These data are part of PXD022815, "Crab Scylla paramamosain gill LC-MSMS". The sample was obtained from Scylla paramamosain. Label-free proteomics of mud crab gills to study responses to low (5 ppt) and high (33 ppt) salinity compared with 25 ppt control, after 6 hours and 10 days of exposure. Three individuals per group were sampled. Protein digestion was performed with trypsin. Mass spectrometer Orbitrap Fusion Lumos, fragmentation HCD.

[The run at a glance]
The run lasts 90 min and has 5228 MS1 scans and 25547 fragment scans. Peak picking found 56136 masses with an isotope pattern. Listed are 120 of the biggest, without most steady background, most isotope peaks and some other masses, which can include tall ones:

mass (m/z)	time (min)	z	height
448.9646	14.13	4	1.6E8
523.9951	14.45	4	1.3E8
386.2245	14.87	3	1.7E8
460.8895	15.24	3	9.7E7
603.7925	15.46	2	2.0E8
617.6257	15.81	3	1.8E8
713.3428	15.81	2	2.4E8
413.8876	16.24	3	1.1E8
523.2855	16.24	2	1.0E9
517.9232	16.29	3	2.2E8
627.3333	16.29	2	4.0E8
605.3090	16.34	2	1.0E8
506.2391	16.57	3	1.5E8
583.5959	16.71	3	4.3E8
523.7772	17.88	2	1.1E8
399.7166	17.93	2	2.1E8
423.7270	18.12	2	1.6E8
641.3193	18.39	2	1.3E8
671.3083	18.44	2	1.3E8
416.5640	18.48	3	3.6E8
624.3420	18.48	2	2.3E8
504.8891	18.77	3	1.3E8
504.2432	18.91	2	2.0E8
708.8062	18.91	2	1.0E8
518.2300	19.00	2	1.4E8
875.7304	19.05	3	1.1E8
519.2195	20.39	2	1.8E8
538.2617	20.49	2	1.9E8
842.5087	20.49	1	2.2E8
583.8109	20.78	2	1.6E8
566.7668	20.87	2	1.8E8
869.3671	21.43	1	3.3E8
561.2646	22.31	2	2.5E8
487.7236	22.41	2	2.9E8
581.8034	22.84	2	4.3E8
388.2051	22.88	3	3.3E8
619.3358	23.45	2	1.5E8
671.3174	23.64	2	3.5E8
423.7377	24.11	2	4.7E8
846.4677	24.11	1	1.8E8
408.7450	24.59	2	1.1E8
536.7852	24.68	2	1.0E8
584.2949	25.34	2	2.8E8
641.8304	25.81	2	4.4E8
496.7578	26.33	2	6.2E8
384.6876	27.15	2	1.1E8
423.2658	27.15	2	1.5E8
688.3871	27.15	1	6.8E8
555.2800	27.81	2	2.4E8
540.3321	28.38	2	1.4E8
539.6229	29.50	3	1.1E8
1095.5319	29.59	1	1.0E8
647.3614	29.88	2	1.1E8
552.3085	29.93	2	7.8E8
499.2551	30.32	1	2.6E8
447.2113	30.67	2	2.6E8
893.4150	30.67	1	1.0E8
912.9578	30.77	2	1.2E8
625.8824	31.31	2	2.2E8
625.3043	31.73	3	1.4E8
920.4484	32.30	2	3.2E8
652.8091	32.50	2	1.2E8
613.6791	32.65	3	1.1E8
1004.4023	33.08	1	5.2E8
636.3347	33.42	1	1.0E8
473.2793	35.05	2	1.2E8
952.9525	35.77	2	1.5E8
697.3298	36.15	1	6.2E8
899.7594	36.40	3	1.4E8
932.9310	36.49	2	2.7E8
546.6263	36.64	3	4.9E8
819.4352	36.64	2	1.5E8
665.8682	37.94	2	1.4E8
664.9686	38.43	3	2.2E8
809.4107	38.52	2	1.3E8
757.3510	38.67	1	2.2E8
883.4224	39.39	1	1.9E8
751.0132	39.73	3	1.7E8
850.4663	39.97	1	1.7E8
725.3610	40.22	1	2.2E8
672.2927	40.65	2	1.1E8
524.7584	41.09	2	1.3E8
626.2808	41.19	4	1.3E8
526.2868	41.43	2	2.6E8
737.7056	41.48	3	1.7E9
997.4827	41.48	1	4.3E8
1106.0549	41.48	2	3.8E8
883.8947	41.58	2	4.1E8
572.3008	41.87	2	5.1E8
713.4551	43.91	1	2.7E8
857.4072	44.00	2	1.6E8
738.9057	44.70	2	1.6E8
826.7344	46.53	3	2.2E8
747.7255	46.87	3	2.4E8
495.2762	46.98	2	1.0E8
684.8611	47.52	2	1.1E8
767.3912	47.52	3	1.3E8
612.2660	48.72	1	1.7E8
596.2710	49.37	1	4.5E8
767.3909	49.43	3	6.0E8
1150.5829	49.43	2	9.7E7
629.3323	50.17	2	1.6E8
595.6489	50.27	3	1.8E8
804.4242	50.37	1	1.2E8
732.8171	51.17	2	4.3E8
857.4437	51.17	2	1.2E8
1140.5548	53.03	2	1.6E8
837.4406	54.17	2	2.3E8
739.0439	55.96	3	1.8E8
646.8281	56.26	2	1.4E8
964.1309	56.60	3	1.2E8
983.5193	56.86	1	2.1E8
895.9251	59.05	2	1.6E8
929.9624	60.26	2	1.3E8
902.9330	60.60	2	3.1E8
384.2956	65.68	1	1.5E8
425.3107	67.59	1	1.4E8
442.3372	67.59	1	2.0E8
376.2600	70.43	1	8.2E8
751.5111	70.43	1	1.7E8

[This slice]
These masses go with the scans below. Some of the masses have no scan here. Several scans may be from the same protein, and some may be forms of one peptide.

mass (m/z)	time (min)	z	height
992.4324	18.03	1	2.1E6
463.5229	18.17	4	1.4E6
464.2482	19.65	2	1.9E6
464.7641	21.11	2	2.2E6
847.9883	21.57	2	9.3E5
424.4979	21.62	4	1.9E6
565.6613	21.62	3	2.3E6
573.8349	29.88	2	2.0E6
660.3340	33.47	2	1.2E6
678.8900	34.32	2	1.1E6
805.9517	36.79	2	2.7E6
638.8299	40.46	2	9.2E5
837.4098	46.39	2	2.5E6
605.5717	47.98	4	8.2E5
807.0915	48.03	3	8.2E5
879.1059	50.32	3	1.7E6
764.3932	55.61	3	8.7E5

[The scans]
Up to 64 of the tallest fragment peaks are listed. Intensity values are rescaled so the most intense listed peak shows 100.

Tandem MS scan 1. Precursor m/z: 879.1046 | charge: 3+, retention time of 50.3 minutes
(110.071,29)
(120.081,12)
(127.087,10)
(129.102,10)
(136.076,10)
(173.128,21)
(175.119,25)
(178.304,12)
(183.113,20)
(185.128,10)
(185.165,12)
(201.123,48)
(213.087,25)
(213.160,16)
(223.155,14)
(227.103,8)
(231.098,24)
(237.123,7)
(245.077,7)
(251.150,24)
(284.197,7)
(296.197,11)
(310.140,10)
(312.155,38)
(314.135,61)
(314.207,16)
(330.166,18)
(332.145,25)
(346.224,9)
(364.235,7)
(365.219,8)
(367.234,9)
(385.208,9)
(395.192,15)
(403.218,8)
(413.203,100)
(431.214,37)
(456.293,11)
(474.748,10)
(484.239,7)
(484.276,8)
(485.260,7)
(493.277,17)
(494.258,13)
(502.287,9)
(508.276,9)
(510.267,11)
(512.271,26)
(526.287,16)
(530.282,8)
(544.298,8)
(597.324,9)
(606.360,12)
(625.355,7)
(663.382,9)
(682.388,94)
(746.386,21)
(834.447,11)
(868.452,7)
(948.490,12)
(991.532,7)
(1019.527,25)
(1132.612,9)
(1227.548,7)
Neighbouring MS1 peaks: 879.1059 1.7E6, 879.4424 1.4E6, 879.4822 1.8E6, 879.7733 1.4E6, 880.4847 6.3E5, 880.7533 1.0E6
Fragment ions: 175.119 -> y1 +R | 746.386 -> y6 | 431.214 -> y7^2 +D | 251.150 -> b2 +HL | 364.235 -> b3 +L | 493.277 -> b4 +E | 606.360 -> b5 +L | 663.382 -> b6 +G | 834.447 -> b8 +GN | 948.490 -> b9 +N | 474.748 -> b9^2 | 1019.527 -> b10 +A | 510.267 -> b10^2 | 1132.612 -> b11 +I | 456.293 -> y4-64 | 682.388 -> y6-64 | 868.452 -> y8-64 | 1227.548 -> y11-64 | 346.224 -> b3-18 | 223.155 -> a2 | 991.532 -> a10 | 110.071 -> imm. H
Interpretation: HLLELGGNNAIIVDEDADPEM[+15.9949]VVR [very strong, 99%]
Source protein: aldehyde dehydrogenase (NAD(+)) (O3P69_015102, A0AAW0T4V3)

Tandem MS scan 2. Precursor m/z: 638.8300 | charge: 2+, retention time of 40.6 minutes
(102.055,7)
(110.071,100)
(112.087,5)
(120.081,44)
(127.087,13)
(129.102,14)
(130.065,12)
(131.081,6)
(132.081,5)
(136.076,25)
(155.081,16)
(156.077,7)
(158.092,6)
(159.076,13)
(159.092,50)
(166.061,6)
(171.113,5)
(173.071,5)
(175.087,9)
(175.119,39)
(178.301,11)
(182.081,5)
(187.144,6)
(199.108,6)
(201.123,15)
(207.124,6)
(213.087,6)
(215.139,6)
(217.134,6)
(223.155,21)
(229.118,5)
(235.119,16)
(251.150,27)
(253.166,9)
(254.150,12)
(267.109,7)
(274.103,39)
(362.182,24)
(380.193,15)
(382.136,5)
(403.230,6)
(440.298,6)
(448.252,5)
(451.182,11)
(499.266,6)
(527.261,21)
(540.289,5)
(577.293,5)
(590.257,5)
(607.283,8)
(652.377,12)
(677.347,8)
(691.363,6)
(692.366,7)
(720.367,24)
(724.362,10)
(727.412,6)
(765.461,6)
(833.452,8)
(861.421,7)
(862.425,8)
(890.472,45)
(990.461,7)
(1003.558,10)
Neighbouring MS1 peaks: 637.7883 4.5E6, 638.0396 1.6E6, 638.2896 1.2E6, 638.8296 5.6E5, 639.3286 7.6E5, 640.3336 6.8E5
Fragment ions: 182.081 -> y1 +Y | 451.182 -> y4 +PDG | 607.283 -> y5 +R | 720.367 -> y6 +L | 833.452 -> y7 +I | 890.472 -> y8 +G | 1003.558 -> y9 +L | 159.076 -> b2 +TG | 274.103 -> b3 +D | 590.257 -> y5-17 | 131.081 -> a2 | 440.298 -> GILR internal | 112.087 -> imm. R-17 | 136.076 -> imm. Y
Interpretation: TGDLGILRPDGY [very strong, 99%]
Source protein: Medium-chain acyl-CoA ligase ACSF2, mitochondrial (O3P69_000400, A0AAW0UW32)

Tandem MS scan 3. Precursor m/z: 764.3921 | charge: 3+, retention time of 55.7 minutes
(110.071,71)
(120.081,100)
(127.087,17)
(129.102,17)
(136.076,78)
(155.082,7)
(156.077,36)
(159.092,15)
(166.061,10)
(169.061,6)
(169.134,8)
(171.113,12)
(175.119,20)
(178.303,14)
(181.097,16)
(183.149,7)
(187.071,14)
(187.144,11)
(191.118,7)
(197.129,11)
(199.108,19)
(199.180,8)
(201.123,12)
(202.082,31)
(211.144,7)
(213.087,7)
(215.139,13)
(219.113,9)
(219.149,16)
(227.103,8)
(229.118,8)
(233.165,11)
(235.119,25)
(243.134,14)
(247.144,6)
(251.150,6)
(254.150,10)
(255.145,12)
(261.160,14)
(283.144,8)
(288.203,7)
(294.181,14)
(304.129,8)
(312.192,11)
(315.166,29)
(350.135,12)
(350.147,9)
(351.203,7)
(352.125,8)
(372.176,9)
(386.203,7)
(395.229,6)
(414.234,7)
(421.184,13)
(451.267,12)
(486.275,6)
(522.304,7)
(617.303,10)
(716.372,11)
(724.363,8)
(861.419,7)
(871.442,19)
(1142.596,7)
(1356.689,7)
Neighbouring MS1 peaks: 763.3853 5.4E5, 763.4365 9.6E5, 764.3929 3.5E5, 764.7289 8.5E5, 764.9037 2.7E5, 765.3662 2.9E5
Fragment ions: 156.077 -> y1 +H | 255.145 -> y2 +V | 451.267 -> y4 +PV | 522.304 -> y5 +A | 871.442 -> y8 +PHD | 1142.596 -> y11 +TGL | 187.071 -> b2 +EG | 350.135 -> b3 +Y | 169.061 -> b2-18 | 294.181 -> PTI-18 internal | 312.192 -> PTI internal | 350.147 -> PHD internal | 421.184 -> PHDA internal | 617.303 -> PHDAPV internal | 110.071 -> imm. H | 120.081 -> imm. F | 136.076 -> imm. Y
Interpretation: EGYFVEPTIITGLPHDAPVVH [strong, 85%]
Source protein: aldehyde dehydrogenase (NAD(+)) (O3P69_015102, A0AAW0T4V3)

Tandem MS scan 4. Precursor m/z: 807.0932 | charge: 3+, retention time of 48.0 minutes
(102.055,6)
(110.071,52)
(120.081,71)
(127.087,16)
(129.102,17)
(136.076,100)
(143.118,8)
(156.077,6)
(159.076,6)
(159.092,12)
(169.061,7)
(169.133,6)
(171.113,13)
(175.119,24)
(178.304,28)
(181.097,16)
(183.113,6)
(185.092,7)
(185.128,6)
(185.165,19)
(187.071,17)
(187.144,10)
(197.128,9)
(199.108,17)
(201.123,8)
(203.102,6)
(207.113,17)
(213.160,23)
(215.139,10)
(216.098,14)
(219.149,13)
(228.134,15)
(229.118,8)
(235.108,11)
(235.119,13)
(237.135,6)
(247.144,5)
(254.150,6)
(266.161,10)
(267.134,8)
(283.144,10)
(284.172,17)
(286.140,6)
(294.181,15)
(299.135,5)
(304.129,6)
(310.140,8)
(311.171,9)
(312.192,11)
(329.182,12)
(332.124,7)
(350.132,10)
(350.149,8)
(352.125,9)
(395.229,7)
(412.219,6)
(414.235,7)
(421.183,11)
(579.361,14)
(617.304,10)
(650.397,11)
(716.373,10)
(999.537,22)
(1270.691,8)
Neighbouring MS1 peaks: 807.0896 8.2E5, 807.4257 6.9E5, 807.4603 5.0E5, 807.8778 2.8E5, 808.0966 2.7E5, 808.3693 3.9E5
Relative to scan 3, this peptide measures about 128.10 Da heavier. Shared peaks include that scan's b2 and b3. Moved by the same mass: that scan's y1 to 284.172 (y2 here), y4 to 579.361 (y5 here), y5 to 650.397 (y6 here), y8 to 999.537 (y9 here), y11 to 1270.691 (y12 here).
Fragment ions: 284.172 -> y2 +HK | 579.361 -> y5 +PVV | 650.397 -> y6 +A | 999.537 -> y9 +PHD | 1270.691 -> y12 +TGL | 187.071 -> b2 +EG | 350.132 -> b3 +Y | 129.102 -> y1-18 | 266.161 -> y2-18 | 169.061 -> b2-18 | 332.124 -> b3-18 | 102.055 -> a1 | 159.076 -> a2 | 294.181 -> PTI-18 internal | 312.192 -> PTI internal | 350.149 -> PHD internal | 421.183 -> PHDA internal | 617.304 -> PHDAPV internal | 110.071 -> imm. H | 120.081 -> imm. F | 136.076 -> imm. Y
Interpretation: EGYFVEPTIITGLPHDAPVVHK [strong, 90%]
Source protein: aldehyde dehydrogenase (NAD(+)) (O3P69_015102, A0AAW0T4V3)

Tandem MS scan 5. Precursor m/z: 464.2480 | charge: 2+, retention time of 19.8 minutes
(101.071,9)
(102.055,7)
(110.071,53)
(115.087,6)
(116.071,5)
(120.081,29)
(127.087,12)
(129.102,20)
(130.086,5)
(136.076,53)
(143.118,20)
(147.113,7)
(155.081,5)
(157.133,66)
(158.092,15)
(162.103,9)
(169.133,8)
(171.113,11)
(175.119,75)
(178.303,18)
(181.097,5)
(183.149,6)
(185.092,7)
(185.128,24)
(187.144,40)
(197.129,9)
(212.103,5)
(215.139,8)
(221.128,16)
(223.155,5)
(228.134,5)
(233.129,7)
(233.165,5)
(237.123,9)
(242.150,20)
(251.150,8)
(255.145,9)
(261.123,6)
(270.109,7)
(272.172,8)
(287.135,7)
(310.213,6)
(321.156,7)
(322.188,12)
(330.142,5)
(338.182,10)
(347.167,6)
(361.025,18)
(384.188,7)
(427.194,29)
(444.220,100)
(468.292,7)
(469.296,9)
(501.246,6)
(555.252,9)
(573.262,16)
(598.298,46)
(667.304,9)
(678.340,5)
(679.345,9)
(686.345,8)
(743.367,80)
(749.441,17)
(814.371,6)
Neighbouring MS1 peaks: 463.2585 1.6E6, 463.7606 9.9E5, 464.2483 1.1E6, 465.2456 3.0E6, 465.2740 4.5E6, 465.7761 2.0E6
Fragment ions: 175.119 -> y1 +R | 347.167 -> y3 +GD | 444.220 -> y4 +P | 573.262 -> y5 +E | 287.135 -> y5^2 | 686.345 -> y6 +L | 743.367 -> y7 +G | 185.128 -> b2 +AL | 242.150 -> b3 +G | 158.092 -> y1-17 | 330.142 -> y3-17 | 427.194 -> y4-17 | 555.252 -> y5-18 | 157.133 -> a2 | 127.087 -> PG-28 internal | 143.118 -> LG-28 internal | 155.081 -> PG internal | 171.113 -> LG internal | 270.109 -> PGD internal | 102.055 -> imm. E
Interpretation: ALGLEPGDR [very strong, 99%]
Source protein: Medium-chain acyl-CoA ligase ACSF2, mitochondrial (O3P69_000400, A0AAW0UW32)

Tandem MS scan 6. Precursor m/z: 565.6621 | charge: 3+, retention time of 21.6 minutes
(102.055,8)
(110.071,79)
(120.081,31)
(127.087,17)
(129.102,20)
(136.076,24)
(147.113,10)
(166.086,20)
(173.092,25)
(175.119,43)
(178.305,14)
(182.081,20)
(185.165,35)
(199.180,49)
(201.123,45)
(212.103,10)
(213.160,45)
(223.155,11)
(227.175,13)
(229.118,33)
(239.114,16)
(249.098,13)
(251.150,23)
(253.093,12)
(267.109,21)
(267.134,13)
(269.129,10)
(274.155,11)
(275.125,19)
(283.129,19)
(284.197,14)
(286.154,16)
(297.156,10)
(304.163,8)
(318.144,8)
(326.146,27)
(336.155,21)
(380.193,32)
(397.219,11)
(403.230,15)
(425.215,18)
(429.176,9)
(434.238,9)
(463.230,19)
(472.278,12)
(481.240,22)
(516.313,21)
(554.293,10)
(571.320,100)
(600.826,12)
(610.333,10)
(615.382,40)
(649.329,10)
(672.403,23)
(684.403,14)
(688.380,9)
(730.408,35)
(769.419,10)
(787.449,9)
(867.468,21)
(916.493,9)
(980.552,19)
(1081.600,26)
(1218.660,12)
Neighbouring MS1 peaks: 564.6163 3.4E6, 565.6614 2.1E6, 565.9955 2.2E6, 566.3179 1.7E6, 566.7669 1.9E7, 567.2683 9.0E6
Fragment ions: 175.119 -> y1 +R | 304.163 -> y2 +E | 403.230 -> y3 +V | 516.313 -> y4 +I | 615.382 -> y5 +V | 730.408 -> y6 +D | 867.468 -> y7 +H | 434.238 -> y7^2 | 980.552 -> y8 +L | 1081.600 -> y9 +T | 1218.660 -> y10 +H | 227.175 -> b2 +LI | 286.154 -> y2-18 | 600.826 -> y10-18^2 | 199.180 -> a2 | 102.055 -> imm. E | 110.071 -> imm. H
Interpretation: LILHHTLHDVIVER [very strong, 99%]
Source protein: aldehyde dehydrogenase (NAD(+)) (O3P69_015102, A0AAW0T4V3)

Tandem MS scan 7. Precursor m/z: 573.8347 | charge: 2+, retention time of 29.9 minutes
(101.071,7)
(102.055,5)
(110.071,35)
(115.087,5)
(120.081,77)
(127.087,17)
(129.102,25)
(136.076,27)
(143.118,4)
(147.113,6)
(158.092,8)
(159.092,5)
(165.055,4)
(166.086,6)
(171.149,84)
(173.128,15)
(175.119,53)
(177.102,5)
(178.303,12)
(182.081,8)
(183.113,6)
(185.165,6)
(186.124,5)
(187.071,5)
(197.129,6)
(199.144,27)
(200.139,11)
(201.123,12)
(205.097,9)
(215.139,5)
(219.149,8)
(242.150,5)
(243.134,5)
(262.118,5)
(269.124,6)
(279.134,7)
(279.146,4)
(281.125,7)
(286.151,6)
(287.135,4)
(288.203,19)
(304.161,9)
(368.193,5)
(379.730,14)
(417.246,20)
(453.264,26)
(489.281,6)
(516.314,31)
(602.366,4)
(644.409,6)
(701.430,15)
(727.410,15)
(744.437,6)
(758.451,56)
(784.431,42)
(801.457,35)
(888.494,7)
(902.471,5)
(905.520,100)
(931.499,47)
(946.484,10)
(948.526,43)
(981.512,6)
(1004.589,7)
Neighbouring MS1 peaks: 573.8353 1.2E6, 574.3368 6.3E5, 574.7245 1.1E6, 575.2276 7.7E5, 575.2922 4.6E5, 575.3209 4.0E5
Fragment ions: no assignments
Interpretation: no reliable match

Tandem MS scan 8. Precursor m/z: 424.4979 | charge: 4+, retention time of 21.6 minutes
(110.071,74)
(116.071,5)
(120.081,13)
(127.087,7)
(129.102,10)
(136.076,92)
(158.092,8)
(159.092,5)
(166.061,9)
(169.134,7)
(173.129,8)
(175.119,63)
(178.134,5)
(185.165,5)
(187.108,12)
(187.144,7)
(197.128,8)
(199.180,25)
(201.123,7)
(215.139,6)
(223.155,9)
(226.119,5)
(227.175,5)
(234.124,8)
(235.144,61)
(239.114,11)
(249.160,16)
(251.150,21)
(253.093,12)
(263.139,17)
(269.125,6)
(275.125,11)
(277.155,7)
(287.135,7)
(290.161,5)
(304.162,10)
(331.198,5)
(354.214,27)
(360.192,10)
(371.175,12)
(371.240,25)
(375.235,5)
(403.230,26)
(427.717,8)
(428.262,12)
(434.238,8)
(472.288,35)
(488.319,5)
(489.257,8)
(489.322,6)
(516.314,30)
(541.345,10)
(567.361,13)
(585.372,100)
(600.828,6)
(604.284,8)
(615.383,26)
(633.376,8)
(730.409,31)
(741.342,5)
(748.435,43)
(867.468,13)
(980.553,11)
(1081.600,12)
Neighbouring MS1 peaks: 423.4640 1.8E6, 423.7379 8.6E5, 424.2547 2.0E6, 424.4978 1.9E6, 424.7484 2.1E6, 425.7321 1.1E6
Same neutral mass as scan 6, at another charge and at about the same time. Recurring here: that scan's y3, y4, y5, y6, y7, y7^2, y8 and y9.
Fragment ions: 175.119 -> y1 +R | 304.162 -> y2 +E | 403.230 -> y3 +V | 516.314 -> y4 +I | 615.383 -> y5 +V | 730.409 -> y6 +D | 867.468 -> y7 +H | 434.238 -> y7^2 | 980.553 -> y8 +L | 1081.600 -> y9 +T | 227.175 -> b2 +LI | 158.092 -> y1-17 | 287.135 -> y2-17 | 600.828 -> y10-18^2 | 199.180 -> a2 | 489.257 -> LHHT internal | 110.071 -> imm. H
Interpretation: LILHHTLHDVIVER [very strong, 99%]
Source protein: aldehyde dehydrogenase (NAD(+)) (O3P69_015102, A0AAW0T4V3)

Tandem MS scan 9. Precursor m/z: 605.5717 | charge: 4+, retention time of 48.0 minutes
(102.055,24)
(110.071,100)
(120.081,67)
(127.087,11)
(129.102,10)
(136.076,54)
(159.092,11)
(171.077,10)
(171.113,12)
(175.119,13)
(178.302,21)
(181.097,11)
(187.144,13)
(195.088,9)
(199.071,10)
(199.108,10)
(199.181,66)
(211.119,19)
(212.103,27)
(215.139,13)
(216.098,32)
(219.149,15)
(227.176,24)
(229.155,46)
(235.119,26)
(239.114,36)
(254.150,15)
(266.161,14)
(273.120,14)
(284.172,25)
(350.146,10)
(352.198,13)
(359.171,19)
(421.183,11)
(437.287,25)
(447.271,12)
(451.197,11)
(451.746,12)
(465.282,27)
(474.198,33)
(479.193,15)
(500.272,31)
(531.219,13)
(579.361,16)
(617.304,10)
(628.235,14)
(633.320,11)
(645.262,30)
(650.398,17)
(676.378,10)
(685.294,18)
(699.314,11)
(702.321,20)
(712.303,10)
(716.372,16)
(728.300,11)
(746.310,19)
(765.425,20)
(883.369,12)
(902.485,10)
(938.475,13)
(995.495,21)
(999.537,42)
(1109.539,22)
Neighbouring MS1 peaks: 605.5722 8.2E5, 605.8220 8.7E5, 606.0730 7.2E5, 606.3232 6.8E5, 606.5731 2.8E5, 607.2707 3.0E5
The same neutral mass as scan 4, at another charge and at about the same time. Recurring here: that scan's y2, y5, y6 and y9.
Fragment ions: 284.172 -> y2 +HK | 579.361 -> y5 +PVV | 650.398 -> y6 +A | 765.425 -> y7 +D | 902.485 -> y8 +H | 451.746 -> y8^2 | 999.537 -> y9 +P | 500.272 -> y9^2 | 129.102 -> y1-18 | 266.161 -> y2-18 | 465.282 -> y4-17 | 479.193 -> b4-18 | 102.055 -> a1 | 350.146 -> PHD internal | 421.183 -> PHDA internal | 617.304 -> PHDAPV internal | 110.071 -> imm. H | 120.081 -> imm. F | 136.076 -> imm. Y
Interpretation: EGYFVEPTIITGLPHDAPVVHK [strong, 90%]
Source protein: aldehyde dehydrogenase (NAD(+)) (O3P69_015102, A0AAW0T4V3)

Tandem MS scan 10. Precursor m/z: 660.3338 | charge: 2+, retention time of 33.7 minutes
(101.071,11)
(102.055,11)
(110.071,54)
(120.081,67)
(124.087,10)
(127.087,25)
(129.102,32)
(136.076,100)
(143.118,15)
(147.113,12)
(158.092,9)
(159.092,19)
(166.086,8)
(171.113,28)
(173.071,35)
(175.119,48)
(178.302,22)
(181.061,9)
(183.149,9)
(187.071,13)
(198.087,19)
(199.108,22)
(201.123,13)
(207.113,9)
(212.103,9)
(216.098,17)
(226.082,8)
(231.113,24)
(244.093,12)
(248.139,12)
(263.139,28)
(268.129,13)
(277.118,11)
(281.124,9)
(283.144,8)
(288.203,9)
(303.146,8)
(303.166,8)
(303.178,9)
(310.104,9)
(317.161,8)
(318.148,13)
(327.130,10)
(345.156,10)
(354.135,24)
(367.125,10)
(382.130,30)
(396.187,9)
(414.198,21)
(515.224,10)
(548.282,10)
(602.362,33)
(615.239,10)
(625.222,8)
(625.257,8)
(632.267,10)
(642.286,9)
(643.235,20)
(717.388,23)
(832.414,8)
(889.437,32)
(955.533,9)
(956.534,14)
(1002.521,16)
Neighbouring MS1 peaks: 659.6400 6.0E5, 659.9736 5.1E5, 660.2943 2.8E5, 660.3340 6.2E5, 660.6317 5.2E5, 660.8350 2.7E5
Fragment ions: 175.119 -> y1 +R | 288.203 -> y2 +L | 602.362 -> y6 | 717.388 -> y7 +N[+0.9840] | 832.414 -> y8 +D | 889.437 -> y9 +G | 1002.521 -> y10 +I | 171.113 -> b2 +VA | 318.148 -> b3 +M[+15.9949] | 158.092 -> y1-17 | 143.118 -> a2
Interpretation: VAM[+15.9949]IGDN[+0.9840]GGSLLR [very strong, 99%]
Source protein: MICOS complex subunit MIC60 (O3P69_009460, A0AAW0SUN8)

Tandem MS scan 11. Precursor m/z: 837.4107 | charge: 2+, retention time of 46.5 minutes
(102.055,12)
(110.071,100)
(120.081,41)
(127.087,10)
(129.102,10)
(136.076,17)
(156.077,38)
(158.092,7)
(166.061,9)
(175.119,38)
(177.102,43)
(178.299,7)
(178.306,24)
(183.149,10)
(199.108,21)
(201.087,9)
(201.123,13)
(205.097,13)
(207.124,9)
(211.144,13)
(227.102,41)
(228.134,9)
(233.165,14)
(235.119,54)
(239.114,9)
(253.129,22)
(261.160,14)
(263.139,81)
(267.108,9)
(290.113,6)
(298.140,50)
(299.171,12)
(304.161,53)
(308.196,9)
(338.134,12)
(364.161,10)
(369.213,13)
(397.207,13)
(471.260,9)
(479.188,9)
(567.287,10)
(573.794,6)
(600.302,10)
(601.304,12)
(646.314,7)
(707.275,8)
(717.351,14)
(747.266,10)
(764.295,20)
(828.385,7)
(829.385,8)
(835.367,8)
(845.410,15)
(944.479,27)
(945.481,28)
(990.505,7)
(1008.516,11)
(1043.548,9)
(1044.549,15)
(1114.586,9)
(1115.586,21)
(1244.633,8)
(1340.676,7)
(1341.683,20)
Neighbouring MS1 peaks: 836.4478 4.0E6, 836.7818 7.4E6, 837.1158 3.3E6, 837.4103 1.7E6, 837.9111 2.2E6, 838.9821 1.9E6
Fragment ions: 175.119 -> y1 +R | 304.161 -> y2 +E | 646.314 -> y5 +VQD | 717.351 -> y6 +A | 845.410 -> y7 +Q | 944.479 -> y8 +V | 1043.548 -> y9 +V | 1114.586 -> y10 +A | 1340.676 -> y12 +PE | 205.097 -> b2 +GF | 158.092 -> y1-17 | 828.385 -> y7-17 | 177.102 -> a2 | 298.140 -> PEA internal | 299.171 -> VQA internal | 397.207 -> PEAV internal | 102.055 -> imm. E | 120.081 -> imm. F | 945.481 -> y8 M+1
Interpretation: GFEPEAVVQAVQDER [very strong, 99%]
Source protein: Medium-chain acyl-CoA ligase ACSF2, mitochondrial (O3P69_000400, A0AAW0UW32)

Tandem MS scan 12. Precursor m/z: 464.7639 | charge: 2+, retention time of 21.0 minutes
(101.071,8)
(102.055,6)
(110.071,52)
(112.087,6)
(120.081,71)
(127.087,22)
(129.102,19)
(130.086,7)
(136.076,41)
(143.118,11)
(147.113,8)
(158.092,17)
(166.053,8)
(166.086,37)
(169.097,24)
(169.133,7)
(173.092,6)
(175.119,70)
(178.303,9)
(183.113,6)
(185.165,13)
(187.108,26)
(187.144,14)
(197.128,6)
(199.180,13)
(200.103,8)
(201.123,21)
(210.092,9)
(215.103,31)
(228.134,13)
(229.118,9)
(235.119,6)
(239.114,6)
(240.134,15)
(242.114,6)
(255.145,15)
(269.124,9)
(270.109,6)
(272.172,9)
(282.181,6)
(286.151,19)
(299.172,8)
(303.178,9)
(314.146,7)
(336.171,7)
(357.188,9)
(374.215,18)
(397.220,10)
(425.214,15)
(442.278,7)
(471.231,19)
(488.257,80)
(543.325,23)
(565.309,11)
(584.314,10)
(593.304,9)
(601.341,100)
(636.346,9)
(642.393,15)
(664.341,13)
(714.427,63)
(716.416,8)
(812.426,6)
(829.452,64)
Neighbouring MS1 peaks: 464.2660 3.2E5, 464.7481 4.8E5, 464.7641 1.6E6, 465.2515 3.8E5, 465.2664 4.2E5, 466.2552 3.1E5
Fragment ions: 175.119 -> y1 +R | 303.178 -> y2 +Q | 374.215 -> y3 +A | 488.257 -> y4 +N | 601.341 -> y5 +L | 714.427 -> y6 +I | 829.452 -> y7 +D | 215.103 -> b2 +VD | 158.092 -> y1-17 | 286.151 -> y2-17 | 357.188 -> y3-17 | 471.231 -> y4-17 | 584.314 -> y5-17 | 812.426 -> y7-17 | 187.108 -> a2 | 200.103 -> AQ internal | 201.123 -> DI-28 internal | 228.134 -> LN internal | 229.118 -> DI internal | 299.172 -> LNA internal | 314.146 -> NAQ internal | 101.071 -> imm. Q | 112.087 -> imm. R-17
Interpretation: VDILNAQR [very strong, 99%]
Source protein: Medium-chain acyl-CoA ligase ACSF2, mitochondrial (O3P69_000400, A0AAW0UW32)

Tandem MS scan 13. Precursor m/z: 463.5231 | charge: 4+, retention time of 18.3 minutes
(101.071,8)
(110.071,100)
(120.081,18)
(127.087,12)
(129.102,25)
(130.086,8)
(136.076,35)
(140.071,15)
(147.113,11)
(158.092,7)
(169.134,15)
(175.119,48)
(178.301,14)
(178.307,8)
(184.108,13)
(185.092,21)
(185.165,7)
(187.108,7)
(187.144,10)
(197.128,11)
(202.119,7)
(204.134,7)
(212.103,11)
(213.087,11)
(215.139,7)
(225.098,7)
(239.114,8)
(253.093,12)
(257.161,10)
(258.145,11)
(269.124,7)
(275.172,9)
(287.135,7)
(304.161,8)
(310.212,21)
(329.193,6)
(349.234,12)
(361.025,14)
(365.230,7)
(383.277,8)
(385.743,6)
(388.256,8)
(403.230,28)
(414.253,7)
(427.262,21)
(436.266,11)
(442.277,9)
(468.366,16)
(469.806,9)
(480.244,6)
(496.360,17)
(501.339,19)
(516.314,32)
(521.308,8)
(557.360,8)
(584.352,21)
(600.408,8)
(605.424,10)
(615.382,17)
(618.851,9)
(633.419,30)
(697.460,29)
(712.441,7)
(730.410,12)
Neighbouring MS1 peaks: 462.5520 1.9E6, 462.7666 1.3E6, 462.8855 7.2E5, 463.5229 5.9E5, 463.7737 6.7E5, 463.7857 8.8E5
Compared with scan 6, the neutral mass is about 156.10 Da heavier. Recurring here: scan 6's y1, y2, y3, y4, y5 and y6. Shifted by that mass: scan 6's b2 to 383.277 (b3 here).
Fragment ions: 175.119 -> y1 +R | 304.161 -> y2 +E | 403.230 -> y3 +V | 202.119 -> y3^2 | 516.314 -> y4 +I | 615.382 -> y5 +V | 730.410 -> y6 +D | 383.277 -> b3 +RLI | 496.360 -> b4 +L | 633.419 -> b5 +H | 385.743 -> b6^2 +H | 436.266 -> b7^2 +T | 618.851 -> b10^2 +LHD | 158.092 -> y1-17 | 287.135 -> y2-17 | 127.087 -> b2-17^2 | 427.262 -> b7-18^2 | 468.366 -> a4 | 605.424 -> a5 | 187.144 -> TL-28 internal | 197.128 -> TL-18 internal | 215.139 -> TL internal | 225.098 -> HD-28 internal | 239.114 -> HT internal | 253.093 -> HD internal | 110.071 -> imm. H
Interpretation: RLILHHTLHDVIVER [very strong, 99%]
Source protein: aldehyde dehydrogenase (NAD(+)) (O3P69_015102, A0AAW0T4V3)

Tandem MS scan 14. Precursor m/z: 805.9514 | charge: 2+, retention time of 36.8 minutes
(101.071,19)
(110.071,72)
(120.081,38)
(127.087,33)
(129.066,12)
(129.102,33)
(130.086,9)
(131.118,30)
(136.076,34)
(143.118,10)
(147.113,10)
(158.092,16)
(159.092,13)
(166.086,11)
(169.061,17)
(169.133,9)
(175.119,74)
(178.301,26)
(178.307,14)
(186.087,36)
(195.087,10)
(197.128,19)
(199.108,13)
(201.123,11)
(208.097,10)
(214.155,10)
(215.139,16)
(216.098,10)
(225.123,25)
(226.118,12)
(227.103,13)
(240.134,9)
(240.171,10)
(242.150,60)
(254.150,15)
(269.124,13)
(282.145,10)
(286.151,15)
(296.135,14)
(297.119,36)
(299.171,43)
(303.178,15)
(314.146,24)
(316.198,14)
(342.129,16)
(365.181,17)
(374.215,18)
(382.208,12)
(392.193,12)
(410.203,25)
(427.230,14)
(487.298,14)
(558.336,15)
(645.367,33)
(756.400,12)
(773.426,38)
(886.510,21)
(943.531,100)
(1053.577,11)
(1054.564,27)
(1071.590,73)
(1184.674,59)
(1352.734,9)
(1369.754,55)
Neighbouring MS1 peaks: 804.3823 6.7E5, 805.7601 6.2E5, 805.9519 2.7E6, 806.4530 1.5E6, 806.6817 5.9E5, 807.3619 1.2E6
Fragment ions: 175.119 -> y1 +R | 303.178 -> y2 +Q | 374.215 -> y3 +A | 487.298 -> y4 +L | 558.336 -> y5 +A | 645.367 -> y6 +S | 773.426 -> y7 +Q | 886.510 -> y8 +L | 943.531 -> y9 +G | 1071.590 -> y10 +Q | 1184.674 -> y11 +L | 1369.754 -> y13 +GQ | 242.150 -> b2 +IQ | 299.171 -> b3 +G | 427.230 -> b4 +Q | 1053.577 -> b10 | 158.092 -> y1-17 | 286.151 -> y2-17 | 756.400 -> y7-17 | 1054.564 -> y10-17 | 1352.734 -> y13-17 | 225.123 -> b2-17 | 282.145 -> b3-17 | 410.203 -> b4-17 | 214.155 -> a2 | 186.087 -> QG internal | 216.098 -> QS internal | 314.146 -> QGQ internal | 101.071 -> imm. Q
Interpretation: IQGQLQGLQSALAQR [very strong, 99%]
Source protein: MICOS complex subunit MIC60 (O3P69_009460, A0AAW0SUN8)

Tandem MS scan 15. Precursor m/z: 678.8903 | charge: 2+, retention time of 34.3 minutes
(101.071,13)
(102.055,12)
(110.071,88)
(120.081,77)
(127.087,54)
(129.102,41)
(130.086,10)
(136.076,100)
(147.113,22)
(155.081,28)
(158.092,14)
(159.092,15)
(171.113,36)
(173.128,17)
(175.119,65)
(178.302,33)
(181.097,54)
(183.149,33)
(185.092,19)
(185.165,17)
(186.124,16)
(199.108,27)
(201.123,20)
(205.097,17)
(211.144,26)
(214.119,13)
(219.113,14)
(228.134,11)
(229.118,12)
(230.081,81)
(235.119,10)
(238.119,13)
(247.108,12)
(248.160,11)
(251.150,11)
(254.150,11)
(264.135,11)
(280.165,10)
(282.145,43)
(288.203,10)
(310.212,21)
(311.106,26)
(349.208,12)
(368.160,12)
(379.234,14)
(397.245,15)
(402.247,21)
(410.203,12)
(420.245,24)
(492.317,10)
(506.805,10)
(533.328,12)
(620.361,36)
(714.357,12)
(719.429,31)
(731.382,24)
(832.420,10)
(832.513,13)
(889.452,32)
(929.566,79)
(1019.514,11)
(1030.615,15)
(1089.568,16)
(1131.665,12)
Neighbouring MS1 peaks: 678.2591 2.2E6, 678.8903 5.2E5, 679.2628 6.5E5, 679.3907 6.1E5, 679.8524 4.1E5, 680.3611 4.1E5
Fragment ions: 147.113 -> y1 +K | 248.160 -> y2 +T | 349.208 -> y3 +T | 420.245 -> y4 +A | 533.328 -> y5 +I | 620.361 -> y6 +S | 719.429 -> y7 +V | 832.513 -> y8 +L | 929.566 -> y9 +P | 1030.615 -> y10 +T | 1131.665 -> y11 +T | 129.102 -> y1-18 | 130.086 -> y1-17 | 506.805 -> y10-18^2 | 410.203 -> b5-18 | 101.071 -> a2
Interpretation: GAPTTPLVSIATTK [very strong, 99%]
Source protein: aldehyde dehydrogenase (NAD(+)) (O3P69_015102, A0AAW0T4V3)

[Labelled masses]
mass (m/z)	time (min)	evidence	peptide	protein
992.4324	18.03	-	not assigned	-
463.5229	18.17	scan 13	RLILHHTLHDVIVER	aldehyde dehydrogenase (NAD(+)) (A0AAW0T4V3)
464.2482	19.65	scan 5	ALGLEPGDR	Medium-chain acyl-CoA ligase ACSF2, mitochondrial (A0AAW0UW32)
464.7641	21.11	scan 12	VDILNAQR	Medium-chain acyl-CoA ligase ACSF2, mitochondrial (A0AAW0UW32)
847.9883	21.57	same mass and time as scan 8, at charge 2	LILHHTLHDVIVER	aldehyde dehydrogenase (NAD(+)) (A0AAW0T4V3)
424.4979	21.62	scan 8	LILHHTLHDVIVER	aldehyde dehydrogenase (NAD(+)) (A0AAW0T4V3)
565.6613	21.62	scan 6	LILHHTLHDVIVER	aldehyde dehydrogenase (NAD(+)) (A0AAW0T4V3)
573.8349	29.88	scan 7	not assigned	-
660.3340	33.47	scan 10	VAM[+15.9949]IGDN[+0.9840]GGSLLR	MICOS complex subunit MIC60 (A0AAW0SUN8)
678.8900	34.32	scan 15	GAPTTPLVSIATTK	aldehyde dehydrogenase (NAD(+)) (A0AAW0T4V3)
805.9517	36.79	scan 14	IQGQLQGLQSALAQR	MICOS complex subunit MIC60 (A0AAW0SUN8)
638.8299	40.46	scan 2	TGDLGILRPDGY	Medium-chain acyl-CoA ligase ACSF2, mitochondrial (A0AAW0UW32)
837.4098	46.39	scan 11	GFEPEAVVQAVQDER	Medium-chain acyl-CoA ligase ACSF2, mitochondrial (A0AAW0UW32)
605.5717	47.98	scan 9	EGYFVEPTIITGLPHDAPVVHK	aldehyde dehydrogenase (NAD(+)) (A0AAW0T4V3)
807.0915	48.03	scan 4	EGYFVEPTIITGLPHDAPVVHK	aldehyde dehydrogenase (NAD(+)) (A0AAW0T4V3)
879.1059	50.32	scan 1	HLLELGGNNAIIVDEDADPEM[+15.9949]VVR	aldehyde dehydrogenase (NAD(+)) (A0AAW0T4V3)
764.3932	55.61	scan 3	EGYFVEPTIITGLPHDAPVVH	aldehyde dehydrogenase (NAD(+)) (A0AAW0T4V3)

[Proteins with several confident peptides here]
- Scans 1, 3, 4, 6, 8, 9, 13 and 15: 6 peptides of aldehyde dehydrogenase (NAD(+)) (O3P69_015102, A0AAW0T4V3). These scans cover residues 218-231, 292-315, 334-348 and 406-427 of its 540 residues.
- Scans 2, 5, 11 and 12: 4 peptides of Medium-chain acyl-CoA ligase ACSF2, mitochondrial (O3P69_000400, A0AAW0UW32). These scans cover residues 112-120, 327-341, 353-360 and 482-493 of its 607 residues.
- Scans 10 and 14: 2 peptides of MICOS complex subunit MIC60 (O3P69_009460, A0AAW0SUN8). These scans cover residues 513-527 and 623-635 of its 736 residues.